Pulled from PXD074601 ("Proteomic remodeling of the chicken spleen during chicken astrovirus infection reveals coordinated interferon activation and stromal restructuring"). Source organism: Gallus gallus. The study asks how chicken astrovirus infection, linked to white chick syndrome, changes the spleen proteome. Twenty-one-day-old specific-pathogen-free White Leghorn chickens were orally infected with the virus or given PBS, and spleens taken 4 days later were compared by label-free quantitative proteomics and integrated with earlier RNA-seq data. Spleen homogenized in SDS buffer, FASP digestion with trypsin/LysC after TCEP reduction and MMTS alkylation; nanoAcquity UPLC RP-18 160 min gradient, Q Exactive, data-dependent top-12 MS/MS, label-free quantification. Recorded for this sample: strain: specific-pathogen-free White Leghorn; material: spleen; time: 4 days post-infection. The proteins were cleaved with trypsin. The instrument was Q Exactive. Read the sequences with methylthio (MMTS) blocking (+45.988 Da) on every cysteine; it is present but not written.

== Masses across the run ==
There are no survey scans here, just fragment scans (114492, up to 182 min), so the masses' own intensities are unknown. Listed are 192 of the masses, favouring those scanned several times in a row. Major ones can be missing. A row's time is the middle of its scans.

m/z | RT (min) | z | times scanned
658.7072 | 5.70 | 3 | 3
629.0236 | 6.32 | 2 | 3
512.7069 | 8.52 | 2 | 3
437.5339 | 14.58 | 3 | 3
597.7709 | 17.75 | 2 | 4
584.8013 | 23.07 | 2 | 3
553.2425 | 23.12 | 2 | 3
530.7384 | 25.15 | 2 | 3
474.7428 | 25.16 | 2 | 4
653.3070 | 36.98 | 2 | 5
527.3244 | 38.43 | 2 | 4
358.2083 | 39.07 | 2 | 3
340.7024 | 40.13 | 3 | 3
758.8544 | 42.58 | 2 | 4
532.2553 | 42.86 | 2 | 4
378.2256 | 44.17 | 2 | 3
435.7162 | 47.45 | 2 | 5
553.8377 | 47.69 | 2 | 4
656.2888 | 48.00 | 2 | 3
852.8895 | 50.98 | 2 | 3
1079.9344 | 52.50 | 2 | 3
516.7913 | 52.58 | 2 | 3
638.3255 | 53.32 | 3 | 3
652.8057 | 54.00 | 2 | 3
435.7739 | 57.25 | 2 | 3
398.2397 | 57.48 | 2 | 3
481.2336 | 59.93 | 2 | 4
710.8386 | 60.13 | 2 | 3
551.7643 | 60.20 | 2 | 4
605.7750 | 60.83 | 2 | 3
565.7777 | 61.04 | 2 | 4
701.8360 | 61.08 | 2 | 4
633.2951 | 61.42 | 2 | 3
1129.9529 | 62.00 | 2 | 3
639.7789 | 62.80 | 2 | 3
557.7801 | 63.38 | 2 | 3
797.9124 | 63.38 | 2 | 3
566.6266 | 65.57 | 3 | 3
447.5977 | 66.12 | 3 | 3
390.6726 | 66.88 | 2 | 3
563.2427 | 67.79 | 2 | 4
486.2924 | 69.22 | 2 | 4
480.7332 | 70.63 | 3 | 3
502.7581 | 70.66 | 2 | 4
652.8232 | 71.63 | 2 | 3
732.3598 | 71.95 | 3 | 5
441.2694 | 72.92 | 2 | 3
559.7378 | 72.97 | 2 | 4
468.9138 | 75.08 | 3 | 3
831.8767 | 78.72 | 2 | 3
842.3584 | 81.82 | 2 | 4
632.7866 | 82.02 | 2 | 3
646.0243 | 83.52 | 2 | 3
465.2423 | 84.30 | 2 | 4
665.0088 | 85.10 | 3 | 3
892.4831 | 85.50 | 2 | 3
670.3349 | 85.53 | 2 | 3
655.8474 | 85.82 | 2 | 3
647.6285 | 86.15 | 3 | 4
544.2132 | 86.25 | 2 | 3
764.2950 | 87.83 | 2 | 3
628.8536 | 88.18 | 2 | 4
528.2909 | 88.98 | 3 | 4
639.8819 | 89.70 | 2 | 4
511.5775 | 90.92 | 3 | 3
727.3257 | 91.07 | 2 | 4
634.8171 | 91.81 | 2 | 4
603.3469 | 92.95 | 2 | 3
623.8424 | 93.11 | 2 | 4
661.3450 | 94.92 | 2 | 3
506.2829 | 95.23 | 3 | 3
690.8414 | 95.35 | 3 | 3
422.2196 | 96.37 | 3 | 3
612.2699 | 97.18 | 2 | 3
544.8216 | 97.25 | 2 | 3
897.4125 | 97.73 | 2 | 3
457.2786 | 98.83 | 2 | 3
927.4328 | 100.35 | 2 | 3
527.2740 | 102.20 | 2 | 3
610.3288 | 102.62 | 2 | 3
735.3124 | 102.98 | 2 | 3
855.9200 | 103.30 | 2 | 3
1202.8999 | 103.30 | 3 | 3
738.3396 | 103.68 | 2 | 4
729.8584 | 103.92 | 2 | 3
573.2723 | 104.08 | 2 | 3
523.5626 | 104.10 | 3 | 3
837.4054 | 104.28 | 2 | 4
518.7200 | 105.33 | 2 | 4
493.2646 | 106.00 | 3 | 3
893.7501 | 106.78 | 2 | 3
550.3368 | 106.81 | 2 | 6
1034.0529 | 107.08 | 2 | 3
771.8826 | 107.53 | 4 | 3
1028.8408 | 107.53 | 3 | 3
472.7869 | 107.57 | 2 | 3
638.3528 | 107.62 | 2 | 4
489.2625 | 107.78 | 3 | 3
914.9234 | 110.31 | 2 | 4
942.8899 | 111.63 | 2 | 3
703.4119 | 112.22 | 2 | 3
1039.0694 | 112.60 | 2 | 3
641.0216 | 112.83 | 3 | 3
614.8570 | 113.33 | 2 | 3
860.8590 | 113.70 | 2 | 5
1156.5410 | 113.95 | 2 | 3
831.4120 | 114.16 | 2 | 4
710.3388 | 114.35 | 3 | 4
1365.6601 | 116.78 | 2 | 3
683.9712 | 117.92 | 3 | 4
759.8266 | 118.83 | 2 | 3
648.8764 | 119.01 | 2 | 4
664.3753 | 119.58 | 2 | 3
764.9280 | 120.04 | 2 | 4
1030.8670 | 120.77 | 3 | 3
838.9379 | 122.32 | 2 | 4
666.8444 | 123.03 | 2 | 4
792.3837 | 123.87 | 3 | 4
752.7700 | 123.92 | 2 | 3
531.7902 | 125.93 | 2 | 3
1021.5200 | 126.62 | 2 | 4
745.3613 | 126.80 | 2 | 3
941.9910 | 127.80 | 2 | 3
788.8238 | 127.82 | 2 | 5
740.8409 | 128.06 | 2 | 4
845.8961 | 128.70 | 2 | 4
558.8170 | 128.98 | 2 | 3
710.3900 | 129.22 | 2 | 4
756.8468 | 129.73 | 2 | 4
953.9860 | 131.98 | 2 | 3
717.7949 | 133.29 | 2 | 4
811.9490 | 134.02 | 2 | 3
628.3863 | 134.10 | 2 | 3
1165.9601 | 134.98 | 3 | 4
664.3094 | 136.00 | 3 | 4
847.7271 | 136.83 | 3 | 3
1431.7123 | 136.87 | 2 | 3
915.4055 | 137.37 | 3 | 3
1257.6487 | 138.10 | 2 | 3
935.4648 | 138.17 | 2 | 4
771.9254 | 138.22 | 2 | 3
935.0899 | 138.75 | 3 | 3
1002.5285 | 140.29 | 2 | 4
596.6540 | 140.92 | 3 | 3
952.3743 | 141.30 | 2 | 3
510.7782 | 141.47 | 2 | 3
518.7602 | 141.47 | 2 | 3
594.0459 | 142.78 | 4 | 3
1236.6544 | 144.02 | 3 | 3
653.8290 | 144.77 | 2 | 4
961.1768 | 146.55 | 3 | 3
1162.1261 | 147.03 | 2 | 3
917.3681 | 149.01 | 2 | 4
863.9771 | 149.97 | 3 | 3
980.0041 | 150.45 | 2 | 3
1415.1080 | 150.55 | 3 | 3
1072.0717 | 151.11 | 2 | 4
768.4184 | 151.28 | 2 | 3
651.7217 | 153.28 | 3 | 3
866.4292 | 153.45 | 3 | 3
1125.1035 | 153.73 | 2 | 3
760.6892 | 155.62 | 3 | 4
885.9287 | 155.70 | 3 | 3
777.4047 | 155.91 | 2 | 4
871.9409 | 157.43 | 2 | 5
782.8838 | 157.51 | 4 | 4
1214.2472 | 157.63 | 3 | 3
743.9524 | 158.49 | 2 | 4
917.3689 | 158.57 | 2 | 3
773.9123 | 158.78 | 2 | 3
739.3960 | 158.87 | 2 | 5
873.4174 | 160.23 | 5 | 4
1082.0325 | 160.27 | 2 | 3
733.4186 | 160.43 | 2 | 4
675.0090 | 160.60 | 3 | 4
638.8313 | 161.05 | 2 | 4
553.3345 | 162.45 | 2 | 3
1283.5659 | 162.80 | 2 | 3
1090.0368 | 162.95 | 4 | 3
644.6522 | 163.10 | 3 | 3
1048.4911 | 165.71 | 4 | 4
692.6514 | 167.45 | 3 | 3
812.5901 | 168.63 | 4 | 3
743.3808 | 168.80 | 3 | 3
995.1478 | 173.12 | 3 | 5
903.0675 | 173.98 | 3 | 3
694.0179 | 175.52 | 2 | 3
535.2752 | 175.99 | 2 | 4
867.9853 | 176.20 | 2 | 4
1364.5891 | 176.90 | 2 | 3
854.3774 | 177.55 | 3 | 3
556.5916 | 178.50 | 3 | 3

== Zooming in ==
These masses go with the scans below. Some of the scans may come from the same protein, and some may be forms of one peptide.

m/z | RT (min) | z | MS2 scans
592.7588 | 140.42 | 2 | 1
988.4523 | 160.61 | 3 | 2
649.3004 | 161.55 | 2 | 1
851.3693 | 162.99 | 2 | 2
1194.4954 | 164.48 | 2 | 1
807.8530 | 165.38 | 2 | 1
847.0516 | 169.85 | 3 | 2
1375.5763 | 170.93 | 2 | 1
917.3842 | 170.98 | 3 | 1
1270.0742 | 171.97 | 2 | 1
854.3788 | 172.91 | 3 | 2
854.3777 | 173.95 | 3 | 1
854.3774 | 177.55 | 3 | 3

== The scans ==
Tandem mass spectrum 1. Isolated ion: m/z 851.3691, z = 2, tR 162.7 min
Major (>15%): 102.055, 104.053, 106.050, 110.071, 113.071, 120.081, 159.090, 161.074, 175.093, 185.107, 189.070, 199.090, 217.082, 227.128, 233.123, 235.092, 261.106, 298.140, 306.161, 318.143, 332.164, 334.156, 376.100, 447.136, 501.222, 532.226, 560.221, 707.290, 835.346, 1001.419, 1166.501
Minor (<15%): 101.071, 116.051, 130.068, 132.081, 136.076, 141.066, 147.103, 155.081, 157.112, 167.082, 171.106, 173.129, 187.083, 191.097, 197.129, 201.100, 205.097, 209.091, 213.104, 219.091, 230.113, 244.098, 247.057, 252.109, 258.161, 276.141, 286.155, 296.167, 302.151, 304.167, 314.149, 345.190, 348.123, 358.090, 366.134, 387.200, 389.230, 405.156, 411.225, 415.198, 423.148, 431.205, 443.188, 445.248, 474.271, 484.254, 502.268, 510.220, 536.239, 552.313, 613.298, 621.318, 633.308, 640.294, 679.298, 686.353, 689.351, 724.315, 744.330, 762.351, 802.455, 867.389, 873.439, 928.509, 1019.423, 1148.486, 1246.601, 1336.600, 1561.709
Potential peptides:
1) CPEALFQPSFLGMES, toss-up
2) CPEAIFQPSFLGMES, toss-up
Assigned peaks under the best match: 101.071 Q immonium | 102.055 E immonium | 104.053 M immonium | 106.050 y1 | 120.081 F immonium | 161.074 internal GM-CO | 189.070 internal GM | 217.082 y2-H2O | 235.092 y2 | 247.057 b2 | 298.140 internal PEA | 302.151 internal LGM | 348.123 y3-H2O | 358.090 b3-H2O | 366.134 y3 | 376.100 b3 | 411.225 internal PEAL | 423.148 y4 | 445.248 internal PSFL | 447.136 b4 | 502.268 internal PSFLG | 532.226 a5 | 536.239 y5 | 560.221 b5 | 633.308 internal PSFLGM | 679.298 a6 | 686.353 internal PEALFQ | 707.290 b6 | 835.346 b7 | 867.389 y8 | 1001.419 b9-H2O | 1019.423 b9 | 1148.486 b10-H2O | 1166.501 b10 | 1336.600 b12

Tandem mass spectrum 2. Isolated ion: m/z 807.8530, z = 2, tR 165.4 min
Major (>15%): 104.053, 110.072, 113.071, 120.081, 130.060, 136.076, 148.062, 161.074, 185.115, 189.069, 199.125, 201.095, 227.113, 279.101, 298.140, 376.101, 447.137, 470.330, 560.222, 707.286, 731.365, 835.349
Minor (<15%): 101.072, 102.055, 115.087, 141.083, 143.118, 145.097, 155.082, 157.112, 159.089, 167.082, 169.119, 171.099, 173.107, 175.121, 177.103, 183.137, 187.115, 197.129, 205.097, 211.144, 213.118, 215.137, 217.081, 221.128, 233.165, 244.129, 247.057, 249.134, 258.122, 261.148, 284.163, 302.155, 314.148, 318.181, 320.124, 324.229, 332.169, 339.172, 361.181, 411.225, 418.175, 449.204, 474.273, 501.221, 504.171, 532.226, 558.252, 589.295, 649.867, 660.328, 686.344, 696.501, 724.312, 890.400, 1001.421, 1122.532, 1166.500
Potential peptides:
1) CPEALFQPSFLGME, toss-up
2) CPEAIFQPSFLGME, toss-up
Assigned peaks under the best match: 101.072 Q immonium | 102.055 E immonium | 104.053 M immonium | 120.081 F immonium | 148.062 y1 | 247.057 b2 | 279.101 y2 | 298.140 internal PEA | 302.155 internal LGM | 318.181 internal FLG | 376.101 b3 | 411.225 internal PEAL | 447.137 b4 | 449.204 y4 | 532.226 a5 | 560.222 b5 | 707.286 b6 | 835.349 b7 | 890.400 y8-H2O | 1001.421 b9-H2O | 1166.500 b10

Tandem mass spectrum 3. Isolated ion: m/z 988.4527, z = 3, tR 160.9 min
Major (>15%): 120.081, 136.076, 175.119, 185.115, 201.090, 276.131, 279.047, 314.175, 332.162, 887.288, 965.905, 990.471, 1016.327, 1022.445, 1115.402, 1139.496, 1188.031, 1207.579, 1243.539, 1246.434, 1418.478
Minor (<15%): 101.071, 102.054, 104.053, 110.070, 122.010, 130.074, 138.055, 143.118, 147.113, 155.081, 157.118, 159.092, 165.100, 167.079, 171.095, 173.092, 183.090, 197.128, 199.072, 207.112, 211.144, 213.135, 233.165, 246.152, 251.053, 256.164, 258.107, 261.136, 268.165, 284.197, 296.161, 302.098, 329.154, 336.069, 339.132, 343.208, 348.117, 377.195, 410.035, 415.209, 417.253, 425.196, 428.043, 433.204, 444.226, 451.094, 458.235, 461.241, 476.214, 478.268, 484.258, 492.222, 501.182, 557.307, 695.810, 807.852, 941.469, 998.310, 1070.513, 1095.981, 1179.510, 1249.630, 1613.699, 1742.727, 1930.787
Potential peptides:
1) EALFQPSFLGMESCGIHETTFNSIMK, toss-up
2) EAIFQPSFLGMESCGIHETTFNSIMK, toss-up
Assigned peaks under the best match: 101.071 Q immonium | 102.054 a1 | 104.053 M immonium | 110.070 H immonium | 120.081 F immonium | 147.113 y1 | 173.092 a2 | 201.090 b2 | 276.131 internal FQ | 296.161 b3-H2O | 314.175 b3 | 332.162 internal SIM | 461.241 b4 | 478.268 y4 | 941.469 y8 | 965.905 y17++ | 1022.445 y18++ | 1070.513 y9 | 1095.981 y19++ | 1139.496 y20++ | 1179.510 y21-NH3++ | 1188.031 y21++ | 1207.579 y10 | 1243.539 b22++ | 1613.699 y14 | 1742.727 y15 | 1930.787 y17

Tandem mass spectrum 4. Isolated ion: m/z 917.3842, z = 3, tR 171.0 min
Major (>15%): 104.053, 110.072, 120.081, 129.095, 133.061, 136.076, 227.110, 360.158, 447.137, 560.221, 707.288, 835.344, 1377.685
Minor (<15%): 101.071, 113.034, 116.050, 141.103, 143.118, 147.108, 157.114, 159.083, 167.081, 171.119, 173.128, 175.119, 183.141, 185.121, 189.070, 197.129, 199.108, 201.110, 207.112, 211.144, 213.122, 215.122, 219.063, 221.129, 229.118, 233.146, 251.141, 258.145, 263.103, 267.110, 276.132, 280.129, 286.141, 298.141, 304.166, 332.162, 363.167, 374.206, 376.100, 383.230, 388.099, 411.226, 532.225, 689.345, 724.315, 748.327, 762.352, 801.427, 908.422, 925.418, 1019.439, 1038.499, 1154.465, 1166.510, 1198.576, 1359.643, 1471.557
Potential peptides:
1) CPEALFQPSFLGMESCGIHETTFN, toss-up
2) CPEAIFQPSFLGMESCGIHETTFN, toss-up
Assigned peaks under the best match: 101.071 Q immonium | 104.053 M immonium | 110.072 H immonium | 120.081 F immonium | 133.061 y1 | 189.070 internal GM | 219.063 a2 | 263.103 y2-NH3 | 267.110 internal HE | 276.132 internal FQ | 280.129 y2 | 298.141 internal PEA | 332.162 internal PSF | 363.167 y3-H2O | 376.100 b3 | 411.226 internal PEAL | 447.137 b4 | 532.225 a5 | 560.221 b5 | 707.288 b6 | 748.327 y6 | 835.344 b7 | 1019.439 b9 | 1154.465 y10 | 1166.510 b10 | 1471.557 y13

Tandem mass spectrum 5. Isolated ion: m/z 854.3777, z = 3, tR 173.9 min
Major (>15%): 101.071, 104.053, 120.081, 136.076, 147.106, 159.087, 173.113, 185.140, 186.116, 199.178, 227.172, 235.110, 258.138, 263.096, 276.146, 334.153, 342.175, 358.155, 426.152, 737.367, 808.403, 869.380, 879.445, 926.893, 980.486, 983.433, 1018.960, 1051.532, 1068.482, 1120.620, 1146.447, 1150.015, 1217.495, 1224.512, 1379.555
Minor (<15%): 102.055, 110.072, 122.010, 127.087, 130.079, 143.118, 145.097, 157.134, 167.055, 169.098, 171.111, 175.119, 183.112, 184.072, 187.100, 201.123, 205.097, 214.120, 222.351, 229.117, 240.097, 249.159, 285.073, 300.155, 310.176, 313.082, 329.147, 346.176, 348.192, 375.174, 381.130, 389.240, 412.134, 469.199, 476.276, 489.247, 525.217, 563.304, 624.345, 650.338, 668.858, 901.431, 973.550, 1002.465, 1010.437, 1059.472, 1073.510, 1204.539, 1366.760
Potential peptides:
1) LCYVALDFEQEMATAASSSSLEK and a sodium ion in place of a proton (+21.982 Da), position not fixed by the fragments, very likely
Assigned peaks: 101.071 Q immonium | 102.055 E immonium | 104.053 M immonium | 120.081 F immonium | 136.076 Y immonium | 143.118 internal VA-CO | 171.111 internal VA | 183.112 internal SL-H2O | 186.116 y3-H2O++ | 201.123 internal SL | 229.117 internal LD | 300.155 internal ALD | 389.240 y3 | 412.134 internal CYV | 426.152 b3 | 476.276 y4 | 525.217 b4 | 563.304 y5 | 650.338 y6 | 737.367 y7 | 808.403 y8 | 869.380 y16++ | 879.445 y9 | 926.893 y17++ | 980.486 y10 | 983.433 y18++ | 1010.437 y19-NH3++ | 1018.960 y19++ | 1051.532 y11 | 1059.472 y20-H2O++ | 1068.482 y20++ | 1150.015 y21++ | 1224.512 y22++ | 1379.555 b11

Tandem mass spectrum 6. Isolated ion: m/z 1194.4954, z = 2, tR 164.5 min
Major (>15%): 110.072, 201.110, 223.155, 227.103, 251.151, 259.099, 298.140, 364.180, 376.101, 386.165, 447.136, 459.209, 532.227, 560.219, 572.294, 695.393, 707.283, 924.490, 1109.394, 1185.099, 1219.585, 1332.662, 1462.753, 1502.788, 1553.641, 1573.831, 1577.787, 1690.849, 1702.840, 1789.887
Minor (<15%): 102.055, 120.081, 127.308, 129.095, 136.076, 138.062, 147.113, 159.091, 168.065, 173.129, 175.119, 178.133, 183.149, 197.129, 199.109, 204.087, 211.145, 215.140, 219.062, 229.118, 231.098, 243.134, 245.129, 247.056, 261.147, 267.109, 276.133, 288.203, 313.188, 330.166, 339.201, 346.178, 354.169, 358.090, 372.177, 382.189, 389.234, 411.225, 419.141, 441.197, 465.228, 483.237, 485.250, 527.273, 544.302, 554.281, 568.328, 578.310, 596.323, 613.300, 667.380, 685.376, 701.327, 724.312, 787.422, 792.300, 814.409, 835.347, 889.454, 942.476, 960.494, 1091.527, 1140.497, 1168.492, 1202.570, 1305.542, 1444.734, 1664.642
Potential peptides:
1) CPEALFQPSFLGMESCGIHET, toss-up
2) CPEAIFQPSFLGMESCGIHET, toss-up
Assigned peaks under the best match: 102.055 y1-H2O | 110.072 H immonium | 120.081 F immonium | 219.062 a2 | 231.098 y2-H2O | 247.056 b2 | 298.140 internal PEA | 358.090 b3-H2O | 376.101 b3 | 386.165 y3 | 411.225 internal PEAL | 419.141 a4 | 447.136 b4 | 532.227 a5 | 560.219 b5 | 707.283 b6 | 792.300 y7 | 835.347 b7 | 1109.394 y10 | 1553.641 y14

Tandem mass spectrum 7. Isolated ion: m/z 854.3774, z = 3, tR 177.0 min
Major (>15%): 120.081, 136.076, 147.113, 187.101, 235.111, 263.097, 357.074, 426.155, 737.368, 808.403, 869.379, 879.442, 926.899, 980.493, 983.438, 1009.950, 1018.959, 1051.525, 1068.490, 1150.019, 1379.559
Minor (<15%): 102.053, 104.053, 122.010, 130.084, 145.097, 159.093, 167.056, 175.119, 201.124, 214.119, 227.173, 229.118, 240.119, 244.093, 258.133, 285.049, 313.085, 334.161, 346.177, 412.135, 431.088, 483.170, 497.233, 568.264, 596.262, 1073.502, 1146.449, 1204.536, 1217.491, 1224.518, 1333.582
Same precursor as scan 5, but 3 min later. A modification may sit on another residue here, which would move the fragments between the two sites. Recurring here: that scan's y11, y16++, y17++, y18++, y19++, y20++, y21++ and y22++.
Potential peptides:
1) LCYVALDFEQEMATAASSSSLEK with a sodium ion in place of a proton (+21.982 Da); the site is not settled, very likely
Assigned peaks: 104.053 M immonium | 120.081 F immonium | 130.084 y1-NH3 | 136.076 Y immonium | 147.113 y1 | 201.124 internal SL | 229.118 internal LD | 412.135 internal CYV | 426.155 b3 | 483.170 internal CYVA | 568.264 a5 | 596.262 b5 | 737.368 y7 | 808.403 y8 | 869.379 y16++ | 879.442 y9 | 926.899 y17++ | 980.493 y10 | 983.438 y18++ | 1009.950 y19-H2O++ | 1018.959 y19++ | 1051.525 y11 | 1068.490 y20++ | 1150.019 y21++ | 1224.518 y22++ | 1333.582 y13 | 1379.559 b11

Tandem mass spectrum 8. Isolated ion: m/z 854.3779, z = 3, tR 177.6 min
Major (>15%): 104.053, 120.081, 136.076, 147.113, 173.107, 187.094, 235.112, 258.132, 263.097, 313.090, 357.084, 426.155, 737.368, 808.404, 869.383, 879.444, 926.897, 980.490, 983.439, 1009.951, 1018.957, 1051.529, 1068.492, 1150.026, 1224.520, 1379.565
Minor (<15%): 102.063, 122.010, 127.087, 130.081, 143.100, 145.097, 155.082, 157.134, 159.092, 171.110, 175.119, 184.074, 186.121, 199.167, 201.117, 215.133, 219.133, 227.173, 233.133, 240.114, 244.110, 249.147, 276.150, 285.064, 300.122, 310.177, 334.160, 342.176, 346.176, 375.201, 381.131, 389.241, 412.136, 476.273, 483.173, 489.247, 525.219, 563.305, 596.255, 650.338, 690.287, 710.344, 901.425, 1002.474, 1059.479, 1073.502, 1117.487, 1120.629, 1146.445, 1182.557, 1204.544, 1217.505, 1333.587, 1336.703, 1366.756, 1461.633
The same precursor as scan 5, but 4 min later. A modification may sit on another residue here, which would move the fragments between the two sites. Recurring here: scan 5's y11, y16++, y17++, y18++, y19++, y20++, y21++ and y22++.
Potential peptides:
1) LCYVALDFEQEMATAASSSSLEK + a sodium ion in place of a proton (+21.982 Da) (site open), very likely
Assigned peaks: 104.053 M immonium | 120.081 F immonium | 136.076 Y immonium | 147.113 y1 | 186.121 y3-H2O++ | 276.150 y2 | 389.241 y3 | 412.136 internal CYV | 426.155 b3 | 476.273 y4 | 483.173 internal CYVA | 525.219 b4 | 563.305 y5 | 596.255 b5 | 650.338 y6 | 737.368 y7 | 808.404 y8 | 869.383 y16++ | 879.444 y9 | 926.897 y17++ | 980.490 y10 | 983.439 y18++ | 1009.951 y19-H2O++ | 1018.957 y19++ | 1051.529 y11 | 1059.479 y20-H2O++ | 1068.492 y20++ | 1150.026 y21++ | 1182.557 y12 | 1224.520 y22++ | 1333.587 y13 | 1379.565 b11 | 1461.633 y14

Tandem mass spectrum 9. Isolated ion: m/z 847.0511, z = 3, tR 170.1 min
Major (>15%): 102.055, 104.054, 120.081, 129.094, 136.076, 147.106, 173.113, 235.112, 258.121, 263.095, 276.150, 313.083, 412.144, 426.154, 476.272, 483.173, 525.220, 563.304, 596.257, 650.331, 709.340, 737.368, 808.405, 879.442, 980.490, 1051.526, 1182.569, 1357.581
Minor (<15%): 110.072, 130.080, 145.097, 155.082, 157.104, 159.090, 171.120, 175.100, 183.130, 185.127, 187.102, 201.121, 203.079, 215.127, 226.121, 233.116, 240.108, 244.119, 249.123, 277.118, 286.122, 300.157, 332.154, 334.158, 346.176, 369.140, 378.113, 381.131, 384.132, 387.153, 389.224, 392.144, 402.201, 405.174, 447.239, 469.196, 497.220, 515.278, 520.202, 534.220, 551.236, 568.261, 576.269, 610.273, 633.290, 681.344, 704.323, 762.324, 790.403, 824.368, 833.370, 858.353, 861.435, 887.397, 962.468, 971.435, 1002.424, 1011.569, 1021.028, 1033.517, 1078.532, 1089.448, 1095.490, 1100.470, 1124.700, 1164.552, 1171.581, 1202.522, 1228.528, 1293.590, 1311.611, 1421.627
Relative to scan 7, the neutral mass is about 21.98 Da lighter. Shared peaks include scan 7's b3, b5, y7, y8, y9, y10 and y11. Shifted by that mass: that scan's b11 to 1357.581, y13 to 1311.611.
Potential peptides:
1) LCYVALDFEQEMATAASSSSLEK, near certain
Assigned peaks: 102.055 E immonium | 104.054 M immonium | 120.081 F immonium | 136.076 Y immonium | 185.127 internal AL | 249.123 internal FE-CO | 277.118 internal FE | 300.157 internal ALD | 369.140 internal EQE-H2O | 387.153 internal EQE | 392.144 internal DFE | 405.174 internal FEQ | 426.154 b3 | 476.272 y4 | 483.173 internal CYVA | 520.202 internal DFEQ | 525.220 b4 | 534.220 internal FEQE | 563.304 y5 | 568.261 a5 | 596.257 b5 | 650.331 y6 | 681.344 a6 | 709.340 b6 | 737.368 y7 | 808.405 y8 | 824.368 b7 | 861.435 y9-H2O | 879.442 y9 | 971.435 b8 | 980.490 y10 | 1033.517 y11-H2O | 1051.526 y11 | 1100.470 b9 | 1164.552 y12-H2O | 1182.569 y12 | 1228.528 b10 | 1293.590 y13-H2O | 1311.611 y13 | 1357.581 b11

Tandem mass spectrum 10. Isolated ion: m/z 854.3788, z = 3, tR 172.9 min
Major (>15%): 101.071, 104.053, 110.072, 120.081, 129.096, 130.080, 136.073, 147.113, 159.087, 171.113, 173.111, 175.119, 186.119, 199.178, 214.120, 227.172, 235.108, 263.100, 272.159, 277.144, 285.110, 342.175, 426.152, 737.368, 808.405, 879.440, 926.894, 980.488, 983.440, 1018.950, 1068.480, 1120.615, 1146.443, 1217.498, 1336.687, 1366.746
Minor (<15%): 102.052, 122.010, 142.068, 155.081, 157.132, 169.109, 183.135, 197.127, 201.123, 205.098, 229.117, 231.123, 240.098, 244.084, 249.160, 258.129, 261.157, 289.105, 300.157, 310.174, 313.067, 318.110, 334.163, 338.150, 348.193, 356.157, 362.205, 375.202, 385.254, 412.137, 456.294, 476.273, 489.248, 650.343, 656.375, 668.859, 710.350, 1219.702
Same precursor as scan 8, but 5 min earlier. A modification may sit on another residue here, which would move the fragments between the two sites. Shared peaks include that scan's y4, y7, y8, y9, y10, y17++, y18++ and y19++.
Potential peptides:
1) LCYVALDFEQEMATAASSSSLEK with a sodium ion in place of a proton (+21.982 Da) (unlocalised), very likely
Assigned peaks: 101.071 Q immonium | 104.053 M immonium | 120.081 F immonium | 147.113 y1 | 186.119 y3-H2O++ | 412.137 internal CYV | 426.152 b3 | 476.273 y4 | 737.368 y7 | 808.405 y8 | 879.440 y9 | 926.894 y17++ | 980.488 y10 | 983.440 y18++ | 1018.950 y19++

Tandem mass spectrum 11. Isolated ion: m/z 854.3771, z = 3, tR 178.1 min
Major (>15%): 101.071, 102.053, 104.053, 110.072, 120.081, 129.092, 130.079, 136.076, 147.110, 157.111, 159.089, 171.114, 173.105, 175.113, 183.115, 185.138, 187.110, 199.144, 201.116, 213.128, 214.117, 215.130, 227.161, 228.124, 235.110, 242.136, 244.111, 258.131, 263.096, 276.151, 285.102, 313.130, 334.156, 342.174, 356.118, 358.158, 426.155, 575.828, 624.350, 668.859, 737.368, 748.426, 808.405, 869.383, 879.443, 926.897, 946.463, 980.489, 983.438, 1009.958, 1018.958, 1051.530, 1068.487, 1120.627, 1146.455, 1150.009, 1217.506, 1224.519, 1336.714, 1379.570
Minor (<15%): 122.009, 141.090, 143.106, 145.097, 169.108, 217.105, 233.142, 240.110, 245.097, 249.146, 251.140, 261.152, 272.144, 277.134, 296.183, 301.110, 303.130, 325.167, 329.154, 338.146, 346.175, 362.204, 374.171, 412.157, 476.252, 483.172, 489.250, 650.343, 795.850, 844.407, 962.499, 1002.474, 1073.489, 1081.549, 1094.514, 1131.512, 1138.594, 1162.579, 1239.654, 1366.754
The same precursor as scan 7. A modification may sit on another residue here, which would move the fragments between the two sites. Recurring here: that scan's y10, y11, y16++, y17++, y18++, y19++, y20++ and y22++.
Potential peptides:
1) LCYVALDFEQEMATAASSSSLEK and a sodium ion in place of a proton (+21.982 Da), position not fixed by the fragments, very likely
Assigned peaks: 101.071 Q immonium | 104.053 M immonium | 120.081 F immonium | 136.076 Y immonium | 276.151 y2 | 426.155 b3 | 483.172 internal CYVA | 650.343 y6 | 737.368 y7 | 795.850 y15++ | 808.405 y8 | 869.383 y16++ | 879.443 y9 | 926.897 y17++ | 980.489 y10 | 983.438 y18++ | 1009.958 y19-H2O++ | 1018.958 y19++ | 1051.530 y11 | 1068.487 y20++ | 1224.519 y22++ | 1379.570 b11

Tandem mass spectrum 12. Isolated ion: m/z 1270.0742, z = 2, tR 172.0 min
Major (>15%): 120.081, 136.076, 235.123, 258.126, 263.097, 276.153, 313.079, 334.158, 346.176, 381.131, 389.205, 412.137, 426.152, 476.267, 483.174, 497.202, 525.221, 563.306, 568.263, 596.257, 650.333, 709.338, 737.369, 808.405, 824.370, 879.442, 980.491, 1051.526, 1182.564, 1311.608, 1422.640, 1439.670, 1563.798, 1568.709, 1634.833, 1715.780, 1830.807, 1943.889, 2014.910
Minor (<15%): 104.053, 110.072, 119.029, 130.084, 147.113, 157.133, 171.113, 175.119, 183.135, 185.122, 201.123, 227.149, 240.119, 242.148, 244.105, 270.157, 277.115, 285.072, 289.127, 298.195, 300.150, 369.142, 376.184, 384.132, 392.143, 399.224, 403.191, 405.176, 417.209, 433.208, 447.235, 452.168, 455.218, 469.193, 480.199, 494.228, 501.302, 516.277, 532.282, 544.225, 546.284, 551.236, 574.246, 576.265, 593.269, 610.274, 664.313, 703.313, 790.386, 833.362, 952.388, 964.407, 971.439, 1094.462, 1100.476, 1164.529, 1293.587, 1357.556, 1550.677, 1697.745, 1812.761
Same neutral mass as scan 9, at another charge, but 2 min later. Shared peaks include scan 9's y6, y7, y8, y9, y10, y11, y12 and y13.
Potential peptides:
1) LCYVALDFEQEMATAASSSSLEK, near certain
Assigned peaks: 104.053 M immonium | 120.081 F immonium | 130.084 y1-NH3 | 136.076 Y immonium | 147.113 y1 | 171.113 internal VA | 201.123 internal SL | 276.153 y2 | 376.184 internal LDF | 392.143 internal DFE | 399.224 internal VALD | 405.176 internal FEQ | 412.137 internal CYV | 426.152 b3 | 476.267 y4 | 483.174 internal CYVA | 525.221 b4 | 563.306 y5 | 568.263 a5 | 596.257 b5 | 650.333 y6 | 709.338 b6 | 737.369 y7 | 790.386 y8-H2O | 808.405 y8 | 824.370 b7 | 879.442 y9 | 971.439 b8 | 980.491 y10 | 1051.526 y11 | 1100.476 b9 | 1182.564 y12 | 1293.587 y13-H2O | 1311.608 y13 | 1422.640 y14-NH3 | 1439.670 y14 | 1568.709 y15 | 1715.780 y16 | 1830.807 y17 | 1943.889 y18 | 2014.910 y19

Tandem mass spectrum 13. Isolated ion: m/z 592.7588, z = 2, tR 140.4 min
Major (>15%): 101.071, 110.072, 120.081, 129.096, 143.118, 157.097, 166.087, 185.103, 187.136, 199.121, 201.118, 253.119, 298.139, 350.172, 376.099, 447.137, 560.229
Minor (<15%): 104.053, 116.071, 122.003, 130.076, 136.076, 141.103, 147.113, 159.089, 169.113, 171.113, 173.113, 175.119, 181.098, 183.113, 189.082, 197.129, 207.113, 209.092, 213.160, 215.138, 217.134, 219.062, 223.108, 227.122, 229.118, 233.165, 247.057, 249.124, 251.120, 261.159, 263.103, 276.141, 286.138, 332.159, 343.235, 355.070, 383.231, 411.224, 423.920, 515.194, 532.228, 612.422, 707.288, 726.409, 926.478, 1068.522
Potential peptides:
1) CPEALFQPSF, toss-up
2) CPEAIFQPSF, toss-up
Assigned peaks under the best match: 101.071 Q immonium | 120.081 F immonium | 166.087 y1 | 219.062 a2 | 247.057 b2 | 253.119 y2 | 298.139 internal PEA | 332.159 y3-H2O | 350.172 y3 | 376.099 b3 | 411.224 internal PEAL | 447.137 b4 | 707.288 b6

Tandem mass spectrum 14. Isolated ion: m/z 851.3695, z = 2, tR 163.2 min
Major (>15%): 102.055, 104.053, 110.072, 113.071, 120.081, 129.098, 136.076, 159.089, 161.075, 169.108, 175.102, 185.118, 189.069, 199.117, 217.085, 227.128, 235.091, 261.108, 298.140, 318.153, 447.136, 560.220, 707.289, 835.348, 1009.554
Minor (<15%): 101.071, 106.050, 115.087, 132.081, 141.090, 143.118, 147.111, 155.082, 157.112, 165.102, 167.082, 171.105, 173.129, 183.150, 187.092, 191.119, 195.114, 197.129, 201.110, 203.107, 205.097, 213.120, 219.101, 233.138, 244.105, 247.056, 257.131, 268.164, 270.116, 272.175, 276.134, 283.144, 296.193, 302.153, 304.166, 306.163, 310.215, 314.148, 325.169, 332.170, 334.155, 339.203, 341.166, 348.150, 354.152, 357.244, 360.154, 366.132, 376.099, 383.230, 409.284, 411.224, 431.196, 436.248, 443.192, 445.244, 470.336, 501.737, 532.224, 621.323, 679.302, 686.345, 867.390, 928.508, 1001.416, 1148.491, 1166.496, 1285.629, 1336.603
Potential peptides:
1) CPEALFQPSFLGMES, toss-up
2) CPEAIFQPSFLGMES, toss-up
Assigned peaks under the best match: 101.071 Q immonium | 102.055 E immonium | 104.053 M immonium | 106.050 y1 | 120.081 F immonium | 235.091 y2 | 247.056 b2 | 298.140 internal PEA | 302.153 internal LGM | 366.132 y3 | 376.099 b3 | 411.224 internal PEAL | 431.196 internal LGME | 445.244 internal PSFL | 447.136 b4 | 532.224 a5 | 560.220 b5 | 686.345 internal PEALFQ | 707.289 b6 | 835.348 b7 | 867.390 y8 | 1001.416 b9-H2O | 1148.491 b10-H2O | 1166.496 b10 | 1336.603 b12

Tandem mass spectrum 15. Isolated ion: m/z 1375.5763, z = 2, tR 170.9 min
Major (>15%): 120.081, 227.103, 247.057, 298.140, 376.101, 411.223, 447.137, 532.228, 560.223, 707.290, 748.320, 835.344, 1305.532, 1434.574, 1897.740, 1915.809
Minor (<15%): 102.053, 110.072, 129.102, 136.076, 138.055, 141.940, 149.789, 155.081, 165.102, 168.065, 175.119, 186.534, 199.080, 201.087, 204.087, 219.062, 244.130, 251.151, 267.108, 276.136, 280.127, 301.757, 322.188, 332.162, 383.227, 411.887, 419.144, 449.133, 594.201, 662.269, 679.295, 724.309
Potential peptides:
1) CPEALFQPSFLGMESCGIHETTFN, toss-up
2) CPEAIFQPSFLGMESCGIHETTFN, toss-up
Assigned peaks under the best match: 110.072 H immonium | 120.081 F immonium | 201.087 internal EA | 219.062 a2 | 227.103 internal PE | 247.057 b2 | 251.151 internal IH | 267.108 internal HE | 276.136 internal FQ | 280.127 y2 | 298.140 internal PEA | 332.162 internal PSF | 376.101 b3 | 411.223 internal PEAL | 419.144 a4 | 447.137 b4 | 532.228 a5 | 560.223 b5 | 679.295 a6 | 707.290 b6 | 748.320 y6 | 835.344 b7 | 1915.809 y17

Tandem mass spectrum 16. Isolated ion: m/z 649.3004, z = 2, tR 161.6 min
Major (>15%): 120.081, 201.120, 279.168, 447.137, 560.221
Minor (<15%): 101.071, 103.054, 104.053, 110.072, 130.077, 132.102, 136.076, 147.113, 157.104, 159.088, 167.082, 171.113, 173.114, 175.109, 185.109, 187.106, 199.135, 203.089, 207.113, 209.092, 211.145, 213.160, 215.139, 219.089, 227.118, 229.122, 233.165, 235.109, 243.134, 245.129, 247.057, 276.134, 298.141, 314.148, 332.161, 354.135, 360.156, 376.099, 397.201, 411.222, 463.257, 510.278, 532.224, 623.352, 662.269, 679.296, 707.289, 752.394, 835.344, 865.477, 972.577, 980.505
Potential peptides:
1) CPEALFQPSFL, toss-up
2) CPEAIFQPSFL, toss-up
Assigned peaks under the best match: 101.071 Q immonium | 120.081 F immonium | 132.102 y1 | 207.113 internal SF-CO | 235.109 internal SF | 247.057 b2 | 276.134 internal FQ | 279.168 y2 | 298.141 internal PEA | 314.148 internal PSF-H2O | 332.161 internal PSF | 376.099 b3 | 411.222 internal PEAL | 447.137 b4 | 463.257 y4 | 532.224 a5 | 560.221 b5 | 679.296 a6 | 707.289 b6 | 835.344 b7

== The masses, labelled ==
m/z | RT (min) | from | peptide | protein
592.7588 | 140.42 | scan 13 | CPEALFQPSF (I or L uncertain) | ACTB (or a close relative)
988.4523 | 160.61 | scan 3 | EALFQPSFLGMESCGIHETTFNSIMK (I or L uncertain) | ACTB (or a close relative)
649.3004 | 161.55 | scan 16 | CPEALFQPSFL (I or L uncertain) | ACTB (or a close relative)
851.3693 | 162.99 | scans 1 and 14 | CPEALFQPSFLGMES (I or L uncertain) | ACTB (or a close relative)
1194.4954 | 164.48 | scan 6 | CPEALFQPSFLGMESCGIHET (I or L uncertain) | ACTB (or a close relative)
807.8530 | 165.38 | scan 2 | CPEALFQPSFLGME (I or L uncertain) | ACTB (or a close relative)
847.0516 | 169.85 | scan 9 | LCYVALDFEQEMATAASSSSLEK | ACTB (or a close relative)
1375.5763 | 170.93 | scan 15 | CPEALFQPSFLGMESCGIHETTFN (I or L uncertain) | ACTB (or a close relative)
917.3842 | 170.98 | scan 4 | CPEALFQPSFLGMESCGIHETTFN (I or L uncertain) | ACTB (or a close relative)
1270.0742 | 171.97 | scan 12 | LCYVALDFEQEMATAASSSSLEK | ACTB (or a close relative)
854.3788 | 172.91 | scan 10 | LCYVALDFEQEMATAASSSSLEK with a sodium ion in place of a proton (+21.982 Da); the site is not settled | ACTB (or a close relative)
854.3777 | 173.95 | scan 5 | LCYVALDFEQEMATAASSSSLEK, carrying a sodium ion in place of a proton (+21.982 Da) at an undetermined site | ACTB (or a close relative)
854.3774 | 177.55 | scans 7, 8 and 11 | LCYVALDFEQEMATAASSSSLEK + a sodium ion in place of a proton (+21.982 Da) (site open) | ACTB (or a close relative)

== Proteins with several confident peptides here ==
- Scans 1, 2, 3, 4, 5, 6, 7, 8, 9, 10, 11, 12, 13, 14, 15 and 16: 8 peptides of Actin, cytoplasmic 1 (ACTB, P60706). These scans cover residues 216-238 and 257-284 of its 375 residues. Each could also come from a close relative.